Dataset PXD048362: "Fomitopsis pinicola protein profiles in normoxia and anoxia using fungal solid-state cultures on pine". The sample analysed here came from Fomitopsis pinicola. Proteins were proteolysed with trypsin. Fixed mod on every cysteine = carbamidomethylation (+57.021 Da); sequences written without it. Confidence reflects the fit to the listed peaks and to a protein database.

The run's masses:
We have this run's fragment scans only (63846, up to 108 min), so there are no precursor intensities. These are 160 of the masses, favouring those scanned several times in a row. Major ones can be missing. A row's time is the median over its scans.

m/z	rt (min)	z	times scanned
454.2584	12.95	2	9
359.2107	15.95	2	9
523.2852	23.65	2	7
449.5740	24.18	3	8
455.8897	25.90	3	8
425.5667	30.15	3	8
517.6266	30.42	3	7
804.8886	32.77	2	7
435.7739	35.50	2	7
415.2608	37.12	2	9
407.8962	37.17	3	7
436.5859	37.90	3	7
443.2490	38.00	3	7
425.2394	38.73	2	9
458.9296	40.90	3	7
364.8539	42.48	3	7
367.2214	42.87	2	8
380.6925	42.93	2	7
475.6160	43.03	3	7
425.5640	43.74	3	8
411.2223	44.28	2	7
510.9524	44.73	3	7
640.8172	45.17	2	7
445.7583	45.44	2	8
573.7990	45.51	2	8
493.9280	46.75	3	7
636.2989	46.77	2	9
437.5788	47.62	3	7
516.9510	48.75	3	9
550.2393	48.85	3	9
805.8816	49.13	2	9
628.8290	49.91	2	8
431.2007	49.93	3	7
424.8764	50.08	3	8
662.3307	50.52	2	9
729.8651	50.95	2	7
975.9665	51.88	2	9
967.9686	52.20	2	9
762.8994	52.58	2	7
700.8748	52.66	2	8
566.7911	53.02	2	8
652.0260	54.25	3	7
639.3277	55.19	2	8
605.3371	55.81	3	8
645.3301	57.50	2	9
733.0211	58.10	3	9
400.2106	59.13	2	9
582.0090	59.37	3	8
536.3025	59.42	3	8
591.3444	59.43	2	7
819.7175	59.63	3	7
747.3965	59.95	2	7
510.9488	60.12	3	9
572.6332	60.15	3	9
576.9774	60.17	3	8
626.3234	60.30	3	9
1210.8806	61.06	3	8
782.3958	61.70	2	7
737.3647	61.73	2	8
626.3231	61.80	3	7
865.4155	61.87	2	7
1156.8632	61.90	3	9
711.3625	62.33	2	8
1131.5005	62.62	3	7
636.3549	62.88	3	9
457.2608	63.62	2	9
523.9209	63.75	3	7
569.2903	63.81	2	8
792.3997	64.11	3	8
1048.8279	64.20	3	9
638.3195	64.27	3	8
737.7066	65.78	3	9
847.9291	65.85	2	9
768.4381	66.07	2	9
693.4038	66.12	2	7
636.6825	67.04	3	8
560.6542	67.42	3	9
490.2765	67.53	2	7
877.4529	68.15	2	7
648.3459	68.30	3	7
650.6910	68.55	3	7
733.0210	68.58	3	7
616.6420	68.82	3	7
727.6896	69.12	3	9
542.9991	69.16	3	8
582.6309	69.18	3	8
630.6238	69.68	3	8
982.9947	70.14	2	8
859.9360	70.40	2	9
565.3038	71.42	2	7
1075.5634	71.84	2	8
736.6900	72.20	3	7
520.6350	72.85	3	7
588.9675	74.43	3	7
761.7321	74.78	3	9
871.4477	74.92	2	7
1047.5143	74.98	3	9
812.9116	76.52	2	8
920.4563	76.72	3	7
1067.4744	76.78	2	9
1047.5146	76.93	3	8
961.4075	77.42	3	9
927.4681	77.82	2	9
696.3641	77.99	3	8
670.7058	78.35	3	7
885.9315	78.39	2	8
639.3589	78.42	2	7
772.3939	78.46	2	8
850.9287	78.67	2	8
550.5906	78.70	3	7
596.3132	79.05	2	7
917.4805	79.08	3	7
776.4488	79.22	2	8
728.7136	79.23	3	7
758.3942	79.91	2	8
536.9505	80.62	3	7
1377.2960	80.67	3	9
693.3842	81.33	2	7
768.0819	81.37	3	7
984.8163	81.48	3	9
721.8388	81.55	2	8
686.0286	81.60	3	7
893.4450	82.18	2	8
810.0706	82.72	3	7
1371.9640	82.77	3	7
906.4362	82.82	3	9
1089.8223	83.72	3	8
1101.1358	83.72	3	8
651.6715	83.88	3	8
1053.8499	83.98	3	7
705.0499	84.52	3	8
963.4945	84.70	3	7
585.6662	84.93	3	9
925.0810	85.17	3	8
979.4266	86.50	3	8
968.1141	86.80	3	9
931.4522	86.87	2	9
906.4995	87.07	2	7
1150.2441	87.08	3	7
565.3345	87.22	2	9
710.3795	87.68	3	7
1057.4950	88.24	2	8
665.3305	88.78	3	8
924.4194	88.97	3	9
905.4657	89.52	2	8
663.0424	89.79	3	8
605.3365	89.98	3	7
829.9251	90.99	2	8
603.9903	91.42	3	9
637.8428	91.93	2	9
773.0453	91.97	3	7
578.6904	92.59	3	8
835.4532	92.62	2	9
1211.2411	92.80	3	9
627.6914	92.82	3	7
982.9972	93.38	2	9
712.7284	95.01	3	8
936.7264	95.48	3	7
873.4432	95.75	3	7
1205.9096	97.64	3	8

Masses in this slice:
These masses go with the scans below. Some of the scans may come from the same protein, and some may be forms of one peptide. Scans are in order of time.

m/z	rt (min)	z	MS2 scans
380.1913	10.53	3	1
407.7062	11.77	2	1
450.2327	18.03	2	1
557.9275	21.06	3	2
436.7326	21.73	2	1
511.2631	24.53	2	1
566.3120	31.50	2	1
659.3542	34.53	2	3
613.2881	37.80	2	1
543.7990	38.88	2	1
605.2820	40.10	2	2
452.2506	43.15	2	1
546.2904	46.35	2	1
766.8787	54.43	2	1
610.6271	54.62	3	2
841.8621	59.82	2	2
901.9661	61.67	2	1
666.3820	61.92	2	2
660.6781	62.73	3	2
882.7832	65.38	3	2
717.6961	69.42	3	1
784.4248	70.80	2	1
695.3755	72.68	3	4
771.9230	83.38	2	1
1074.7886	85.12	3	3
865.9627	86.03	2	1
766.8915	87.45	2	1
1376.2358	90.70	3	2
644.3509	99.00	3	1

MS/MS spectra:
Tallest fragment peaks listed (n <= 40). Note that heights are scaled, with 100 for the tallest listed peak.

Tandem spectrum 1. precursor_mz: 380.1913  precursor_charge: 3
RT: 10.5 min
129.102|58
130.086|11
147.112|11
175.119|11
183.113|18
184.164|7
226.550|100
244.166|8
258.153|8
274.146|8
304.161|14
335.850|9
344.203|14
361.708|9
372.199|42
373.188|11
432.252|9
Assignment: none found

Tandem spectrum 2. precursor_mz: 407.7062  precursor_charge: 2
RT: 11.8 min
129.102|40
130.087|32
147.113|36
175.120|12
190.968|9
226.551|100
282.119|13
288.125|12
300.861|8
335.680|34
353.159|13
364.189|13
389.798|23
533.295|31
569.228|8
Assignment: SGHAESVK 0.98
Protein: Oxidative stress survival Svf1-like protein (FOMPIDRAFT_96051, S8G5T7, Fomitopsis schrenkii)
Fragment matches: {"129.102": "y1-H2O", "130.087": "y1-NH3", "147.113": "y1", "282.119": "b3", "335.680": "y6²⁺", "353.159": "b4", "364.189": "y7²⁺", "533.295": "y5", "569.228": "b6"}

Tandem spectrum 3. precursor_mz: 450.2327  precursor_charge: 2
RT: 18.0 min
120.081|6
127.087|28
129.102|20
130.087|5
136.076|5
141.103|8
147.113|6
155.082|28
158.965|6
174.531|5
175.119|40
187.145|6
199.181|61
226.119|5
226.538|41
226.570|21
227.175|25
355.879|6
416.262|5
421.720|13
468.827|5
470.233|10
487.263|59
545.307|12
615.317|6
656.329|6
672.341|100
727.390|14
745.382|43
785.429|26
Assignment: GPAEELQR 0.99
Protein: Choline/carnitine acyltransferase domain-containing protein (FOMPIDRAFT_1117071, S8EDA4, Fomitopsis schrenkii)
Fragment matches: {"127.087": "a2", "155.082": "b2", "175.119": "y1", "226.119": "b3", "416.262": "y3", "421.720": "y7²⁺", "545.307": "y4", "745.382": "y6"}

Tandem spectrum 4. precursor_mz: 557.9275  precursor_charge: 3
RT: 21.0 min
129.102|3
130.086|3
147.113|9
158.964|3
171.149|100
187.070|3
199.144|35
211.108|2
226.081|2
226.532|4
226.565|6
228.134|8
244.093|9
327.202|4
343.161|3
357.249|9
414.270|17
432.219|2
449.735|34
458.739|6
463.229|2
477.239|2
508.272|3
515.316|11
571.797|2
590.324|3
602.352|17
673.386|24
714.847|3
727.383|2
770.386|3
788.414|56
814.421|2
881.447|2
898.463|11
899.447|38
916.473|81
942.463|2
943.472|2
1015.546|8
Assignment: GGEGDNSLQSHLSSQR 0.90
Protein: COP9 signalosome complex subunit 6 (FOMPIDRAFT_1024332, S8FBV7, Fomitopsis schrenkii)
Fragment matches: {"226.081": "b3-H2O", "244.093": "b3", "463.229": "y8-NH3²⁺", "477.239": "y4", "571.797": "y10²⁺", "590.324": "y5", "714.847": "y13²⁺", "727.383": "y6", "814.421": "y7", "942.463": "y8", "943.472": "y8 iso1"}
Probably mixed in: VVQDASTGPLK, charge 2, m/z 557.81; its peaks: y1 147.113, b2 199.144, b3 327.202, y3 357.249, y4 414.270, y5 515.316, y6 602.352, y7 673.386, y8 788.414, y9 916.473, y10 1015.546

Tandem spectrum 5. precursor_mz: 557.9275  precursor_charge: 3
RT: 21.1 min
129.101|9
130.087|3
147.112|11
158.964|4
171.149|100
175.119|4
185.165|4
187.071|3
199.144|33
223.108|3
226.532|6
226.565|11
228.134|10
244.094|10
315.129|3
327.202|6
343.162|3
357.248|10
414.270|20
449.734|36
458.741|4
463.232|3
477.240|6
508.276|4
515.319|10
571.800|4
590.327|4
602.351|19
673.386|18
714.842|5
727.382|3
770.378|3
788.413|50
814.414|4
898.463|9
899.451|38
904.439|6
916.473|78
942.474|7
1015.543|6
Same precursor as scan 4 and at about the same time. The peaks in common include that scan's b3, y4, y5, y6, y7, y8, y10²⁺ and y13²⁺.
Assignment: GGEGDNSLQSHLSSQR 0.90
Protein: COP9 signalosome complex subunit 6 (FOMPIDRAFT_1024332, S8FBV7, Fomitopsis schrenkii)
Fragment matches: {"175.119": "y1", "244.094": "b3", "463.232": "y8-NH3²⁺", "477.240": "y4", "571.800": "y10²⁺", "590.327": "y5", "714.842": "y13²⁺", "727.382": "y6", "814.414": "y7", "942.474": "y8"}
Probably mixed in: VVQDASTGPLK, charge 2, m/z 557.81; its peaks: y1 147.112, b2 199.144, b3 327.202, y3 357.248, y4 414.270, y5 515.319, y6 602.351, y7 673.386, y8 788.413, y9 916.473, y10 1015.543

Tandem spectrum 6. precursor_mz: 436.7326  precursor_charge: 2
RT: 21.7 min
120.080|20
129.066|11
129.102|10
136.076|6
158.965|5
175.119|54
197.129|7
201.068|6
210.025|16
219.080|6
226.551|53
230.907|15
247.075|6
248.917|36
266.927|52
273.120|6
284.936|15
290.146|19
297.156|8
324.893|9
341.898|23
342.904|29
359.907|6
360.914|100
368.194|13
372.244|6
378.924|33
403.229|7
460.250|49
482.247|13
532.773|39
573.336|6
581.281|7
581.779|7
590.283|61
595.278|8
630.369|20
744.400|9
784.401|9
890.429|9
Assignment: AGNGLGIDR 0.99
Protein: Choline/carnitine acyltransferase domain-containing protein (FOMPIDRAFT_1117071, S8EDA4, Fomitopsis schrenkii)
Fragment matches: {"129.066": "b2", "175.119": "y1", "273.120": "y2-NH3", "290.146": "y2", "403.229": "y3", "460.250": "y4", "573.336": "y5", "744.400": "y7", "784.401": "y8-NH3"}

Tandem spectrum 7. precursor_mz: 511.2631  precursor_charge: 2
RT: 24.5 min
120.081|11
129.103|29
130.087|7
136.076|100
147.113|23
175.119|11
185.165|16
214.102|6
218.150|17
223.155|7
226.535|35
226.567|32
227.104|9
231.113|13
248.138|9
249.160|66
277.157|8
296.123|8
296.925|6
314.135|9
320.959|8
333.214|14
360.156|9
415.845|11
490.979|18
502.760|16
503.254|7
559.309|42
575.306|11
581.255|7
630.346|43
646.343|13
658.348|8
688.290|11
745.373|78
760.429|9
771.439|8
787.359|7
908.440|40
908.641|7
Assignment: IYDAPESVK 0.99
Protein: phosphatidylserine decarboxylase (FOMPIDRAFT_140862, S8F1Y4, Fomitopsis schrenkii)
Fragment matches: {"129.103": "y1-H2O", "130.087": "y1-NH3", "136.076": "immonium Y", "147.113": "y1", "227.104": "internal PE", "249.160": "a2", "277.157": "b2", "296.123": "internal PES-H2O", "314.135": "internal PES", "333.214": "y3", "559.309": "y5", "630.346": "y6", "745.373": "y7", "908.440": "y8"}

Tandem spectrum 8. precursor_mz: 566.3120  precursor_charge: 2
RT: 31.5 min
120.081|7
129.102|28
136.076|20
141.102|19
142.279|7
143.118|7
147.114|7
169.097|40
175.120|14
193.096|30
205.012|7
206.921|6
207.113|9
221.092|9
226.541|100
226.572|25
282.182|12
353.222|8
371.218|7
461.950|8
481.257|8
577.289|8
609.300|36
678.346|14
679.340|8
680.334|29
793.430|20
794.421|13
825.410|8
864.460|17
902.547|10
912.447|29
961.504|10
Assignment: VAPAIAPSYSR 0.99
Protein: RNA helicase (FOMPIDRAFT_54701, S8FNK7, Fomitopsis schrenkii)
Fragment matches: {"136.076": "immonium Y", "143.118": "a2", "175.120": "y1", "282.182": "internal PAI", "353.222": "internal APAI", "481.257": "y9²⁺", "609.300": "y5", "680.334": "y6", "793.430": "y7", "864.460": "y8", "961.504": "y9"}

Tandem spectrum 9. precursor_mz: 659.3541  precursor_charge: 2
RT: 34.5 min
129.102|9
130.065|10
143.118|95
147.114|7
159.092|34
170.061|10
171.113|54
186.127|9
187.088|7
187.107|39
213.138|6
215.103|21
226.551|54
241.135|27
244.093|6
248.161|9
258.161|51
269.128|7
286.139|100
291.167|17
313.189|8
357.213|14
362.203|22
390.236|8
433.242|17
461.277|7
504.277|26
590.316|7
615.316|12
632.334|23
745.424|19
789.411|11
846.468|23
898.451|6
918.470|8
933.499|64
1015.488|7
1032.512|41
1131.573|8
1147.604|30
Assignment: AVDVSTLQAANTK 0.99
Protein: Carboxylesterase type B domain-containing protein (FOMPIDRAFT_1169187, S8F826, Fomitopsis schrenkii)
Fragment matches: {"129.102": "y1-H2O", "143.118": "a2", "147.114": "y1", "171.113": "b2", "187.107": "internal VS", "215.103": "internal VD", "248.161": "y2", "286.139": "b3", "313.189": "internal LQA", "362.203": "y3", "433.242": "y4", "504.277": "y5", "615.316": "y6-NH3", "632.334": "y6", "745.424": "y7", "846.468": "y8", "933.499": "y9", "1147.604": "y11"}

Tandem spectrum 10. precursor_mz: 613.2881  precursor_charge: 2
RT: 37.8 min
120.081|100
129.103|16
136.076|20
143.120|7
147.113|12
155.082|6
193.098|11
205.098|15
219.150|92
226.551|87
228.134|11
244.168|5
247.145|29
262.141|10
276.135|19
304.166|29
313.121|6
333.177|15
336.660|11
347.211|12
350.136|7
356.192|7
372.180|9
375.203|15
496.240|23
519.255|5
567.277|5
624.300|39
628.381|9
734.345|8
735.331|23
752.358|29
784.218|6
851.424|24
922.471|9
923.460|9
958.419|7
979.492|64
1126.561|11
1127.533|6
Assignment: none found
Seems to contain ions of: VFGAVQGAYADK, charge 2, m/z 613.31; its peaks: y1 147.113, b2 247.145, y2 262.141, b3 304.166, y3 333.177, b4 375.203, y4 496.240, y5 567.277, y6 624.300, y7 752.358, y8 851.424

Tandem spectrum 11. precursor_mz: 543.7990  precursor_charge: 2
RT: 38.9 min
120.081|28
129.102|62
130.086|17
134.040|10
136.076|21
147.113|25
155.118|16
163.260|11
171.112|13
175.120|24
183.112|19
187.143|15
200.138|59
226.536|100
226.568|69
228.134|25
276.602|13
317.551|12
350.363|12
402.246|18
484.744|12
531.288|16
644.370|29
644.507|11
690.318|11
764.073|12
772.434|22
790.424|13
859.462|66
Assignment: NLSQIEGAVR 0.99
Protein: Uncharacterized protein (FOMPIDRAFT_1165784, S8DYD0, Fomitopsis schrenkii)
Fragment matches: {"175.120": "y1", "200.138": "a2", "228.134": "b2", "402.246": "y4", "531.288": "y5", "644.370": "y6", "772.434": "y7", "859.462": "y8"}

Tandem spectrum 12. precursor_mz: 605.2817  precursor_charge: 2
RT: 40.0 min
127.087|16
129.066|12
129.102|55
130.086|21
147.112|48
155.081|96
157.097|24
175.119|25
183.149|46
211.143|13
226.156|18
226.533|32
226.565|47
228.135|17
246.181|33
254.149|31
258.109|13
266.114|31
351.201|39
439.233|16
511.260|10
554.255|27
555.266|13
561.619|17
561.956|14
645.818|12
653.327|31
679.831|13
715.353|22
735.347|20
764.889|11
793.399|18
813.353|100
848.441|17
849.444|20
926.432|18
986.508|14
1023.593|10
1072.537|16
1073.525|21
Assignment: EGPICVDTYR 0.99
Protein: Choline/carnitine acyltransferase domain-containing protein (FOMPIDRAFT_1117071, S8EDA4, Fomitopsis schrenkii)
Fragment matches: {"175.119": "y1", "266.114": "b3-H2O", "439.233": "y3", "554.255": "y4", "653.327": "y5", "813.353": "y6", "926.432": "y7"}

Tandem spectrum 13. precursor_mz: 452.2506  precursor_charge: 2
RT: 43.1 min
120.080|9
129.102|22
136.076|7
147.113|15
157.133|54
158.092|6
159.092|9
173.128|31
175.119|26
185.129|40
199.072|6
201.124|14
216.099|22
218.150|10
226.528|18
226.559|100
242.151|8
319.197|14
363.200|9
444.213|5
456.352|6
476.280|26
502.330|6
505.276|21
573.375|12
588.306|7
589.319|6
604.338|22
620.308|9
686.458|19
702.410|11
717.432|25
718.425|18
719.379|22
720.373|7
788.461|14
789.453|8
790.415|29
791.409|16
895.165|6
Assignment: IAVDWTAK 0.99
Protein: COP9 signalosome complex subunit 6 (FOMPIDRAFT_1024332, S8FBV7, Fomitopsis schrenkii)
Fragment matches: {"129.102": "y1-H2O", "147.113": "y1", "157.133": "a2", "159.092": "immonium W", "185.129": "b2", "201.124": "y2-NH3", "218.150": "y2", "319.197": "y3", "505.276": "y4", "620.308": "y5", "719.379": "y6", "790.415": "y7"}

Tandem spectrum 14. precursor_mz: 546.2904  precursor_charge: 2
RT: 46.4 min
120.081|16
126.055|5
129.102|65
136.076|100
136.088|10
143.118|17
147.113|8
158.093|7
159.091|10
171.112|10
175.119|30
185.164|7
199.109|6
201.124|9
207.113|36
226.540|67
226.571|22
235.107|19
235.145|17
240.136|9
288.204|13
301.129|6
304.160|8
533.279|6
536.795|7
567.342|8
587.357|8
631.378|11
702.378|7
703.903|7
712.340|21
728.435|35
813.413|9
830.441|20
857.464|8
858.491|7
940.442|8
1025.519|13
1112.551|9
Assignment: AYEPTIEIR 0.99
Protein: COP9 signalosome complex subunit 6 (FOMPIDRAFT_1024332, S8FBV7, Fomitopsis schrenkii)
Fragment matches: {"136.076": "immonium Y", "158.093": "y1-NH3", "175.119": "y1", "207.113": "a2", "235.107": "b2", "288.204": "y2", "631.378": "y5", "728.435": "y6", "857.464": "y7"}

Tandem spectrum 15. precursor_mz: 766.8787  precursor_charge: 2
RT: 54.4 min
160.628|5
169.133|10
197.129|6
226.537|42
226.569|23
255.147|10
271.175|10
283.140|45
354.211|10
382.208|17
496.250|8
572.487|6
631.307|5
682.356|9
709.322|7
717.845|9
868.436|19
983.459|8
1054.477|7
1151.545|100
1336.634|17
Assignment: VPGQPADWSVSYAR 0.99
Protein: Choline/carnitine acyltransferase domain-containing protein (FOMPIDRAFT_1117071, S8EDA4, Fomitopsis schrenkii)
Fragment matches: {"169.133": "a2", "197.129": "b2", "283.140": "internal PGQ", "354.211": "a4", "382.208": "b4", "496.250": "y4", "631.307": "y11-H2O²⁺", "682.356": "y6", "868.436": "y7", "983.459": "y8", "1054.477": "y9", "1151.545": "y10", "1336.634": "y12"}

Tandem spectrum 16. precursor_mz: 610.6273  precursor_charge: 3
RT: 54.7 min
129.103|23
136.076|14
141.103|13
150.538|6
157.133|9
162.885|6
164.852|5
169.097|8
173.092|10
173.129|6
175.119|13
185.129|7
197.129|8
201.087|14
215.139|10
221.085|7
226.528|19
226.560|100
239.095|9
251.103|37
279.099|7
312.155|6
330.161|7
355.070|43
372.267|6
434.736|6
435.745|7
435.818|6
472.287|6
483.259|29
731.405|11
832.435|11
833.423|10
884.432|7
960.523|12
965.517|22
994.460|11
Assignment: DYDTLAADPHNESILR 0.90
Protein: Choline/carnitine acyltransferase domain-containing protein (FOMPIDRAFT_1117071, S8EDA4, Fomitopsis schrenkii)
Fragment matches: {"136.076": "immonium Y", "175.119": "y1", "251.103": "a2", "279.099": "b2", "434.736": "y7²⁺", "483.259": "y8²⁺", "731.405": "y6", "965.517": "y8"}

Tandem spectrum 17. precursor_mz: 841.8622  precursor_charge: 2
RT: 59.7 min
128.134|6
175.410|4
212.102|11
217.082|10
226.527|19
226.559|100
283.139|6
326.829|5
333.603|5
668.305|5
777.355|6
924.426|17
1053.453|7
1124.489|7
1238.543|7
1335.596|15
Assignment: TDMPNAEFCAEIER 0.99
Protein: Choline/carnitine acyltransferase domain-containing protein (FOMPIDRAFT_1117071, S8EDA4, Fomitopsis schrenkii)
Fragment matches: {"217.082": "b2", "283.139": "internal PNA", "668.305": "y11²⁺", "777.355": "y6", "924.426": "y7", "1053.453": "y8", "1124.489": "y9", "1238.543": "y10", "1335.596": "y11"}

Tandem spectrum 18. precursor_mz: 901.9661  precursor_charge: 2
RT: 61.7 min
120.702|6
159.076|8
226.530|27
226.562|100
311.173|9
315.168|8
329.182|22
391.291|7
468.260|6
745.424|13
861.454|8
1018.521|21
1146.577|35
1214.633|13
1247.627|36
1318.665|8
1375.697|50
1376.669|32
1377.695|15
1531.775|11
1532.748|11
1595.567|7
Assignment: SALGVGATGAGTDLSQELR 0.99
Protein: RNA helicase (FOMPIDRAFT_54701, S8FNK7, Fomitopsis schrenkii)
Fragment matches: {"159.076": "b2", "311.173": "b4-H2O", "329.182": "b4", "745.424": "y6", "1018.521": "y9", "1146.577": "y11", "1247.627": "y12", "1318.665": "y13", "1375.697": "y14", "1531.775": "y16"}

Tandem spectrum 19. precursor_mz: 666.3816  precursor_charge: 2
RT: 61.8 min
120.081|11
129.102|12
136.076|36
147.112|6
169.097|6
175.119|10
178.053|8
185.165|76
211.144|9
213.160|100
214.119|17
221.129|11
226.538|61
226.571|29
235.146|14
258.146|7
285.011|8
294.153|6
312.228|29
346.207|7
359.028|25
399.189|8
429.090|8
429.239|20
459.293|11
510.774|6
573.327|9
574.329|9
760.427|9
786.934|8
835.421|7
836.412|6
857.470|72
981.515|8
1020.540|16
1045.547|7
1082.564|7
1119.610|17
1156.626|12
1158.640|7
Assignment: LVVYPSVDLAQK 0.99
Protein: phosphatidylserine decarboxylase (FOMPIDRAFT_140862, S8F1Y4, Fomitopsis schrenkii)
Fragment matches: {"129.102": "y1-H2O", "136.076": "immonium Y", "147.112": "y1", "185.165": "a2", "213.160": "b2", "258.146": "y2-NH3", "312.228": "b3", "346.207": "y3", "399.189": "internal PSVD", "429.239": "y8²⁺", "459.293": "y4", "510.774": "y9²⁺", "574.329": "y5", "760.427": "y7", "857.470": "y8", "1020.540": "y9", "1119.610": "y10"}

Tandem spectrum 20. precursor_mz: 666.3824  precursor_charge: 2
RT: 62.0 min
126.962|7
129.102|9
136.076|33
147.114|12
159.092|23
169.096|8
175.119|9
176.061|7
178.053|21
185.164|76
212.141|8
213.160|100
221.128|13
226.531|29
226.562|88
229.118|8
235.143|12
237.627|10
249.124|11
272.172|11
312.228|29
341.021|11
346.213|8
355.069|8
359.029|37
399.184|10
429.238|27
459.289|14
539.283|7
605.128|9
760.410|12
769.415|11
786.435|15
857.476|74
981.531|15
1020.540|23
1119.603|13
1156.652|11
Same precursor as scan 19 and at about the same time. Shared peaks include scan 19's y1, y3, y4, y7, y8, y8²⁺, y9 and y10.
Assignment: LVVYPSVDLAQK 0.99
Protein: phosphatidylserine decarboxylase (FOMPIDRAFT_140862, S8F1Y4, Fomitopsis schrenkii)
Fragment matches: {"129.102": "y1-H2O", "136.076": "immonium Y", "147.114": "y1", "185.164": "a2", "213.160": "b2", "229.118": "internal DL", "312.228": "b3", "346.213": "y3", "399.184": "internal PSVD", "429.238": "y8²⁺", "459.289": "y4", "760.410": "y7", "857.476": "y8", "1020.540": "y9", "1119.603": "y10"}

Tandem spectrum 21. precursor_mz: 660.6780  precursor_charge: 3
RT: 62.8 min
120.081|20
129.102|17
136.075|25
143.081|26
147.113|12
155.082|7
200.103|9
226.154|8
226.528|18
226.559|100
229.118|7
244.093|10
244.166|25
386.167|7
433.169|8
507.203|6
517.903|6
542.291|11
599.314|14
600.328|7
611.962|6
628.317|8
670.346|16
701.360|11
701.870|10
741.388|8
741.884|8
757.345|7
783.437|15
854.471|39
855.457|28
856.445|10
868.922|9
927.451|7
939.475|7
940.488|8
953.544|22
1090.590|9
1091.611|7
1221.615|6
Assignment: AAQDLYDLHVALAGPSNPK 0.99
Protein: Choline/carnitine acyltransferase domain-containing protein (FOMPIDRAFT_1117071, S8EDA4, Fomitopsis schrenkii)
Fragment matches: {"129.102": "y1-H2O", "136.075": "immonium Y", "143.081": "b2", "147.113": "y1", "155.082": "internal GP", "200.103": "internal AQ", "226.154": "y2-H2O", "229.118": "internal DL", "244.093": "internal QD", "244.166": "y2", "386.167": "b4", "542.291": "y5", "599.314": "y6", "670.346": "y7", "741.388": "y14²⁺", "741.884": "y14²⁺ iso1", "783.437": "y8", "854.471": "y9", "855.457": "y16²⁺", "868.922": "b17²⁺", "953.544": "y10", "1090.590": "y11"}

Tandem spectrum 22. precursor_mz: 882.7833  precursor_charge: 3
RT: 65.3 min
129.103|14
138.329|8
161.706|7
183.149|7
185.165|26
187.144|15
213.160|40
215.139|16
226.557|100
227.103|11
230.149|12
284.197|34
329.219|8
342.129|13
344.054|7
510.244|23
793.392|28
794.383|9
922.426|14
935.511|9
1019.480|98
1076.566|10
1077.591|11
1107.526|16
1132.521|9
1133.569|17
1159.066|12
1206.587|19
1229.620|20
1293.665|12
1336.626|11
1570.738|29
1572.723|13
Assignment: LVAVTAETKYPDEPLPETAEVMSR 0.90
Protein: Oxidative stress survival Svf1-like protein (FOMPIDRAFT_96051, S8G5T7, Fomitopsis schrenkii)
Fragment matches: {"185.165": "a2", "213.160": "b2", "227.103": "internal EP", "230.149": "internal TK", "284.197": "b3", "342.129": "internal PDE", "510.244": "y9²⁺", "793.392": "y7", "922.426": "y8", "1019.480": "y9", "1229.620": "y11", "1570.738": "y14"}

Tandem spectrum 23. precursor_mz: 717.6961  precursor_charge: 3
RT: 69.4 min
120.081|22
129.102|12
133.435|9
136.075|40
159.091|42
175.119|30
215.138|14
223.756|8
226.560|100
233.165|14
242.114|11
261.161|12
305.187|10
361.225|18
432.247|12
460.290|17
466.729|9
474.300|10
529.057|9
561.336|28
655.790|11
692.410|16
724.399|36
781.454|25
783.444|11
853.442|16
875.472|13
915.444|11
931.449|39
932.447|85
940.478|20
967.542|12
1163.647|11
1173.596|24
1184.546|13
Assignment: ETLRPIAWDESEYTTALR 0.99
Protein: Choline/carnitine acyltransferase domain-containing protein (FOMPIDRAFT_1117071, S8EDA4, Fomitopsis schrenkii)
Fragment matches: {"136.075": "immonium Y", "159.091": "immonium W", "175.119": "y1", "215.138": "internal TL", "460.290": "y4", "561.336": "y5", "692.410": "b6-H2O", "724.399": "y6", "781.454": "b7", "853.442": "y7", "932.447": "b16²⁺", "940.478": "y8", "967.542": "b8", "1184.546": "y10"}

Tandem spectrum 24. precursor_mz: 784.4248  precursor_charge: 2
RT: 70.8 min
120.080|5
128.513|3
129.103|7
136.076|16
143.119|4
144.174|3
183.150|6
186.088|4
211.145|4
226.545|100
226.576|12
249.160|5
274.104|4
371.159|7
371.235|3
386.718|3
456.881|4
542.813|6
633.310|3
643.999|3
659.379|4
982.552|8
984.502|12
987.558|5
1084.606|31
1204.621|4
Assignment: SDAPLPSAGLGIIGSGR 0.90
Protein: RNA helicase (FOMPIDRAFT_54701, S8FNK7, Fomitopsis schrenkii)
Fragment matches: {"274.104": "b3", "371.159": "b4", "542.813": "y12²⁺", "659.379": "y7", "987.558": "y11", "1084.606": "y12"}

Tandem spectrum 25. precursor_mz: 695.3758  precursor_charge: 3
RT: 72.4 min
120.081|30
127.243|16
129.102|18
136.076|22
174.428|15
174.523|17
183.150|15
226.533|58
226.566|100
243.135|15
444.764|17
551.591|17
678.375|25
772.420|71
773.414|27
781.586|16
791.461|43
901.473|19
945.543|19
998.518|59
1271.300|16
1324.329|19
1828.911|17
Assignment: LLWHGALPPTPEPAQMGLR 0.90
Protein: Choline/carnitine acyltransferase domain-containing protein (FOMPIDRAFT_1117071, S8EDA4, Fomitopsis schrenkii)
Fragment matches: {"444.764": "b8²⁺", "678.375": "b6", "772.420": "y7", "791.461": "b7", "901.473": "y8", "998.518": "y9"}

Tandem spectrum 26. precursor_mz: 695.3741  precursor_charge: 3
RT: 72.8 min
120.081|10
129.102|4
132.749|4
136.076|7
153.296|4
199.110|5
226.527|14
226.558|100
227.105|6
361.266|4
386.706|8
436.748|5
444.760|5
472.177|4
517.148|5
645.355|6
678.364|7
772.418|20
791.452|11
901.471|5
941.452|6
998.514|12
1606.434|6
The same precursor as scan 25 and at about the same time. Shared peaks include that scan's b6, b7, b8²⁺, y7, y8 and y9.
Assignment: LLWHGALPPTPEPAQMGLR 0.90
Protein: Choline/carnitine acyltransferase domain-containing protein (FOMPIDRAFT_1117071, S8EDA4, Fomitopsis schrenkii)
Fragment matches: {"386.706": "y7²⁺", "444.760": "b8²⁺", "678.364": "b6", "772.418": "y7", "791.452": "b7", "901.471": "y8", "998.514": "y9"}

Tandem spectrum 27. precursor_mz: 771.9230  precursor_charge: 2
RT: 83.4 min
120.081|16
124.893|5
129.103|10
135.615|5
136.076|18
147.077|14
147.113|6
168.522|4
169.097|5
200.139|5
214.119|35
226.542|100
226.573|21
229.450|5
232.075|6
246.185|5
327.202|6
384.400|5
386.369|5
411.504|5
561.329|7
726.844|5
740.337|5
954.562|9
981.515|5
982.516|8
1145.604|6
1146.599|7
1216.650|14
Assignment: VNLADDLQISLDVK 0.90
Protein: Oxidative stress survival Svf1-like protein (FOMPIDRAFT_96051, S8G5T7, Fomitopsis schrenkii)
Fragment matches: {"129.103": "y1-H2O", "147.113": "y1", "214.119": "b2", "246.185": "y2", "327.202": "b3", "561.329": "y5", "982.516": "b9", "1145.604": "y10", "1146.599": "y10 iso1", "1216.650": "y11"}

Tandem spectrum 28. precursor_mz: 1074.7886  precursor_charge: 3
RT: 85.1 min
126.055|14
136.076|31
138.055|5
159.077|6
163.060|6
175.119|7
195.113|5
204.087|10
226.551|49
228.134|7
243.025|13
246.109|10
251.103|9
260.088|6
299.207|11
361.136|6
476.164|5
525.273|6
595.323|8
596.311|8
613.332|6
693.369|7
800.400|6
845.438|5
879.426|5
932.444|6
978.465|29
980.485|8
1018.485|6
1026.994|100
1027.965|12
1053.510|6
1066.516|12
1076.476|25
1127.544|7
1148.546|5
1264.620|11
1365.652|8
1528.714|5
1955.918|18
Assignment: no reliable match

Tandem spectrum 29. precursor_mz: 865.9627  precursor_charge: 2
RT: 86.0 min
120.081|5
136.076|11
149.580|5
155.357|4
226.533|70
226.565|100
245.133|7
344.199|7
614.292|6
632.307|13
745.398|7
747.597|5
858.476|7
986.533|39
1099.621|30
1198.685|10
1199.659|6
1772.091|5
Assignment: SSNPFVIGALLGTQNGR 0.90
Protein: COP9 signalosome complex subunit 6 (FOMPIDRAFT_1024332, S8FBV7, Fomitopsis schrenkii)
Fragment matches: {"120.081": "immonium F", "344.199": "internal PFV", "614.292": "b6-H2O", "632.307": "b6", "745.398": "b7", "858.476": "y8", "986.533": "b10", "1099.621": "b11", "1198.685": "y12"}

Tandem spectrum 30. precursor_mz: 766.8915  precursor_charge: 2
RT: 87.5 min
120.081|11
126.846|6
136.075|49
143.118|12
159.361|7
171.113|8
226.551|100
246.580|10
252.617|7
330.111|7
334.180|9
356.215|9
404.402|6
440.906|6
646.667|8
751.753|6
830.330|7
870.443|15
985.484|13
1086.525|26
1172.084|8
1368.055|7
Assignment: VAYLTDFVNFTSR 0.90
Protein: Globin-sensor domain-containing protein (FOMPIDRAFT_1022220, S8FQR0, Fomitopsis schrenkii)
Fragment matches: {"120.081": "immonium F", "136.075": "immonium Y", "143.118": "a2", "171.113": "b2", "334.180": "b3", "870.443": "y7", "985.484": "y8", "1086.525": "y9"}

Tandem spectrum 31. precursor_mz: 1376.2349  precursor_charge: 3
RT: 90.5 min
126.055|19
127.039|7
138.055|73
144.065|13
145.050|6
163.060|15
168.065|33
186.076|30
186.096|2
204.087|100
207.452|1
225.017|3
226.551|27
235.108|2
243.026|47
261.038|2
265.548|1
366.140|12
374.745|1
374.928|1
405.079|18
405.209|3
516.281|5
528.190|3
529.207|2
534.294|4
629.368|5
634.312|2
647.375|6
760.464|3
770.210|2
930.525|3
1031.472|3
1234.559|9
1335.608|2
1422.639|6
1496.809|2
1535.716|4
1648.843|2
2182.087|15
Assignment: unidentified

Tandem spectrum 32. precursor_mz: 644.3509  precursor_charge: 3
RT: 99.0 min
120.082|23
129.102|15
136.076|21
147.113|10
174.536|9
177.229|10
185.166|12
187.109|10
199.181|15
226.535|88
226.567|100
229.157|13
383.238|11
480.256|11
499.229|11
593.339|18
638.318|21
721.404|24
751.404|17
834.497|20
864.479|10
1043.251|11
Assignment: VSPDSWAQLLIQLAYAR 0.90
Protein: Choline/carnitine acyltransferase domain-containing protein (FOMPIDRAFT_1117071, S8EDA4, Fomitopsis schrenkii)
Fragment matches: {"136.076": "immonium Y", "187.109": "b2", "480.256": "y4", "593.339": "y5", "721.404": "y6", "834.497": "y7", "864.479": "y15-NH3²⁺"}

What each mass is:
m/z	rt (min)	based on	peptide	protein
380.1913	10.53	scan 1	unassigned	-
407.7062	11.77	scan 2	SGHAESVK	Oxidative stress survival Svf1-like protein (S8G5T7)
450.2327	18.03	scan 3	GPAEELQR	Choline/carnitine acyltransferase domain-containing protein (S8EDA4)
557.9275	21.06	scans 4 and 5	GGEGDNSLQSHLSSQR	COP9 signalosome complex subunit 6 (S8FBV7)
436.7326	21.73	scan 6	AGNGLGIDR	Choline/carnitine acyltransferase domain-containing protein (S8EDA4)
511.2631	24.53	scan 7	IYDAPESVK	phosphatidylserine decarboxylase (S8F1Y4)
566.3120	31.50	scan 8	VAPAIAPSYSR	RNA helicase (S8FNK7)
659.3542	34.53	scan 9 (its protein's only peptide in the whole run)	AVDVSTLQAANTK	Carboxylesterase type B domain-containing protein (S8F826) (rests on one peptide)
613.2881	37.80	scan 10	unassigned	-
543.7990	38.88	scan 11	NLSQIEGAVR	Uncharacterized protein (S8DYD0)
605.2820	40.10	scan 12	EGPICVDTYR	Choline/carnitine acyltransferase domain-containing protein (S8EDA4)
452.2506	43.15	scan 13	IAVDWTAK	COP9 signalosome complex subunit 6 (S8FBV7)
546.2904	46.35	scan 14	AYEPTIEIR	COP9 signalosome complex subunit 6 (S8FBV7)
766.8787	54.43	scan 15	VPGQPADWSVSYAR	Choline/carnitine acyltransferase domain-containing protein (S8EDA4)
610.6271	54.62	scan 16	DYDTLAADPHNESILR	Choline/carnitine acyltransferase domain-containing protein (S8EDA4)
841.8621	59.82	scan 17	TDMPNAEFCAEIER	Choline/carnitine acyltransferase domain-containing protein (S8EDA4)
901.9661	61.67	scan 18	SALGVGATGAGTDLSQELR	RNA helicase (S8FNK7)
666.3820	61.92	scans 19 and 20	LVVYPSVDLAQK	phosphatidylserine decarboxylase (S8F1Y4)
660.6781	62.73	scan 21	AAQDLYDLHVALAGPSNPK	Choline/carnitine acyltransferase domain-containing protein (S8EDA4)
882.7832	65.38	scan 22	LVAVTAETKYPDEPLPETAEVMSR	Oxidative stress survival Svf1-like protein (S8G5T7)
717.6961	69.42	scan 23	ETLRPIAWDESEYTTALR	Choline/carnitine acyltransferase domain-containing protein (S8EDA4)
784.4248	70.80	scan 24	SDAPLPSAGLGIIGSGR	RNA helicase (S8FNK7)
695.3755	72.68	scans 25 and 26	LLWHGALPPTPEPAQMGLR	Choline/carnitine acyltransferase domain-containing protein (S8EDA4)
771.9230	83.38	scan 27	VNLADDLQISLDVK	Oxidative stress survival Svf1-like protein (S8G5T7)
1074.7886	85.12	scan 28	unassigned	-
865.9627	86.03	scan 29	SSNPFVIGALLGTQNGR	COP9 signalosome complex subunit 6 (S8FBV7)
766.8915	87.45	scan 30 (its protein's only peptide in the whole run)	VAYLTDFVNFTSR	Globin-sensor domain-containing protein (S8FQR0) (rests on one peptide)
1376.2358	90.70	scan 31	unassigned	-
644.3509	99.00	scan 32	VSPDSWAQLLIQLAYAR	Choline/carnitine acyltransferase domain-containing protein (S8EDA4)

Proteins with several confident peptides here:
- Scans 2, 22 and 27: 3 peptides of Oxidative stress survival Svf1-like protein (FOMPIDRAFT_96051, S8G5T7, Fomitopsis schrenkii). These scans cover residues 142-155, 204-211 and 281-304 of its 425 residues.
- Scans 3, 6, 12, 15, 16, 17, 21, 23, 25, 26 and 32: 10 peptides of Choline/carnitine acyltransferase domain-containing protein (FOMPIDRAFT_1117071, S8EDA4, Fomitopsis schrenkii). These scans cover residues 47-64, 72-79, 159-168, 176-189, 256-271, 296-314, 426-442, 514-522 and 597-629 of its 632 residues.
- Scans 4, 5, 13, 14 and 29: 4 peptides of COP9 signalosome complex subunit 6 (FOMPIDRAFT_1024332, S8FBV7, Fomitopsis schrenkii). These scans cover residues 46-62, 156-164 and 187-210 of its 336 residues.
- Scans 7, 19 and 20: 2 peptides of phosphatidylserine decarboxylase (FOMPIDRAFT_140862, S8F1Y4, Fomitopsis schrenkii). These scans cover residues 83-91 and 150-161 of its 344 residues.
- Scans 8, 18 and 24: 3 peptides of RNA helicase (FOMPIDRAFT_54701, S8FNK7, Fomitopsis schrenkii). These scans cover residues 173-191, 387-403 and 526-536 of its 576 residues.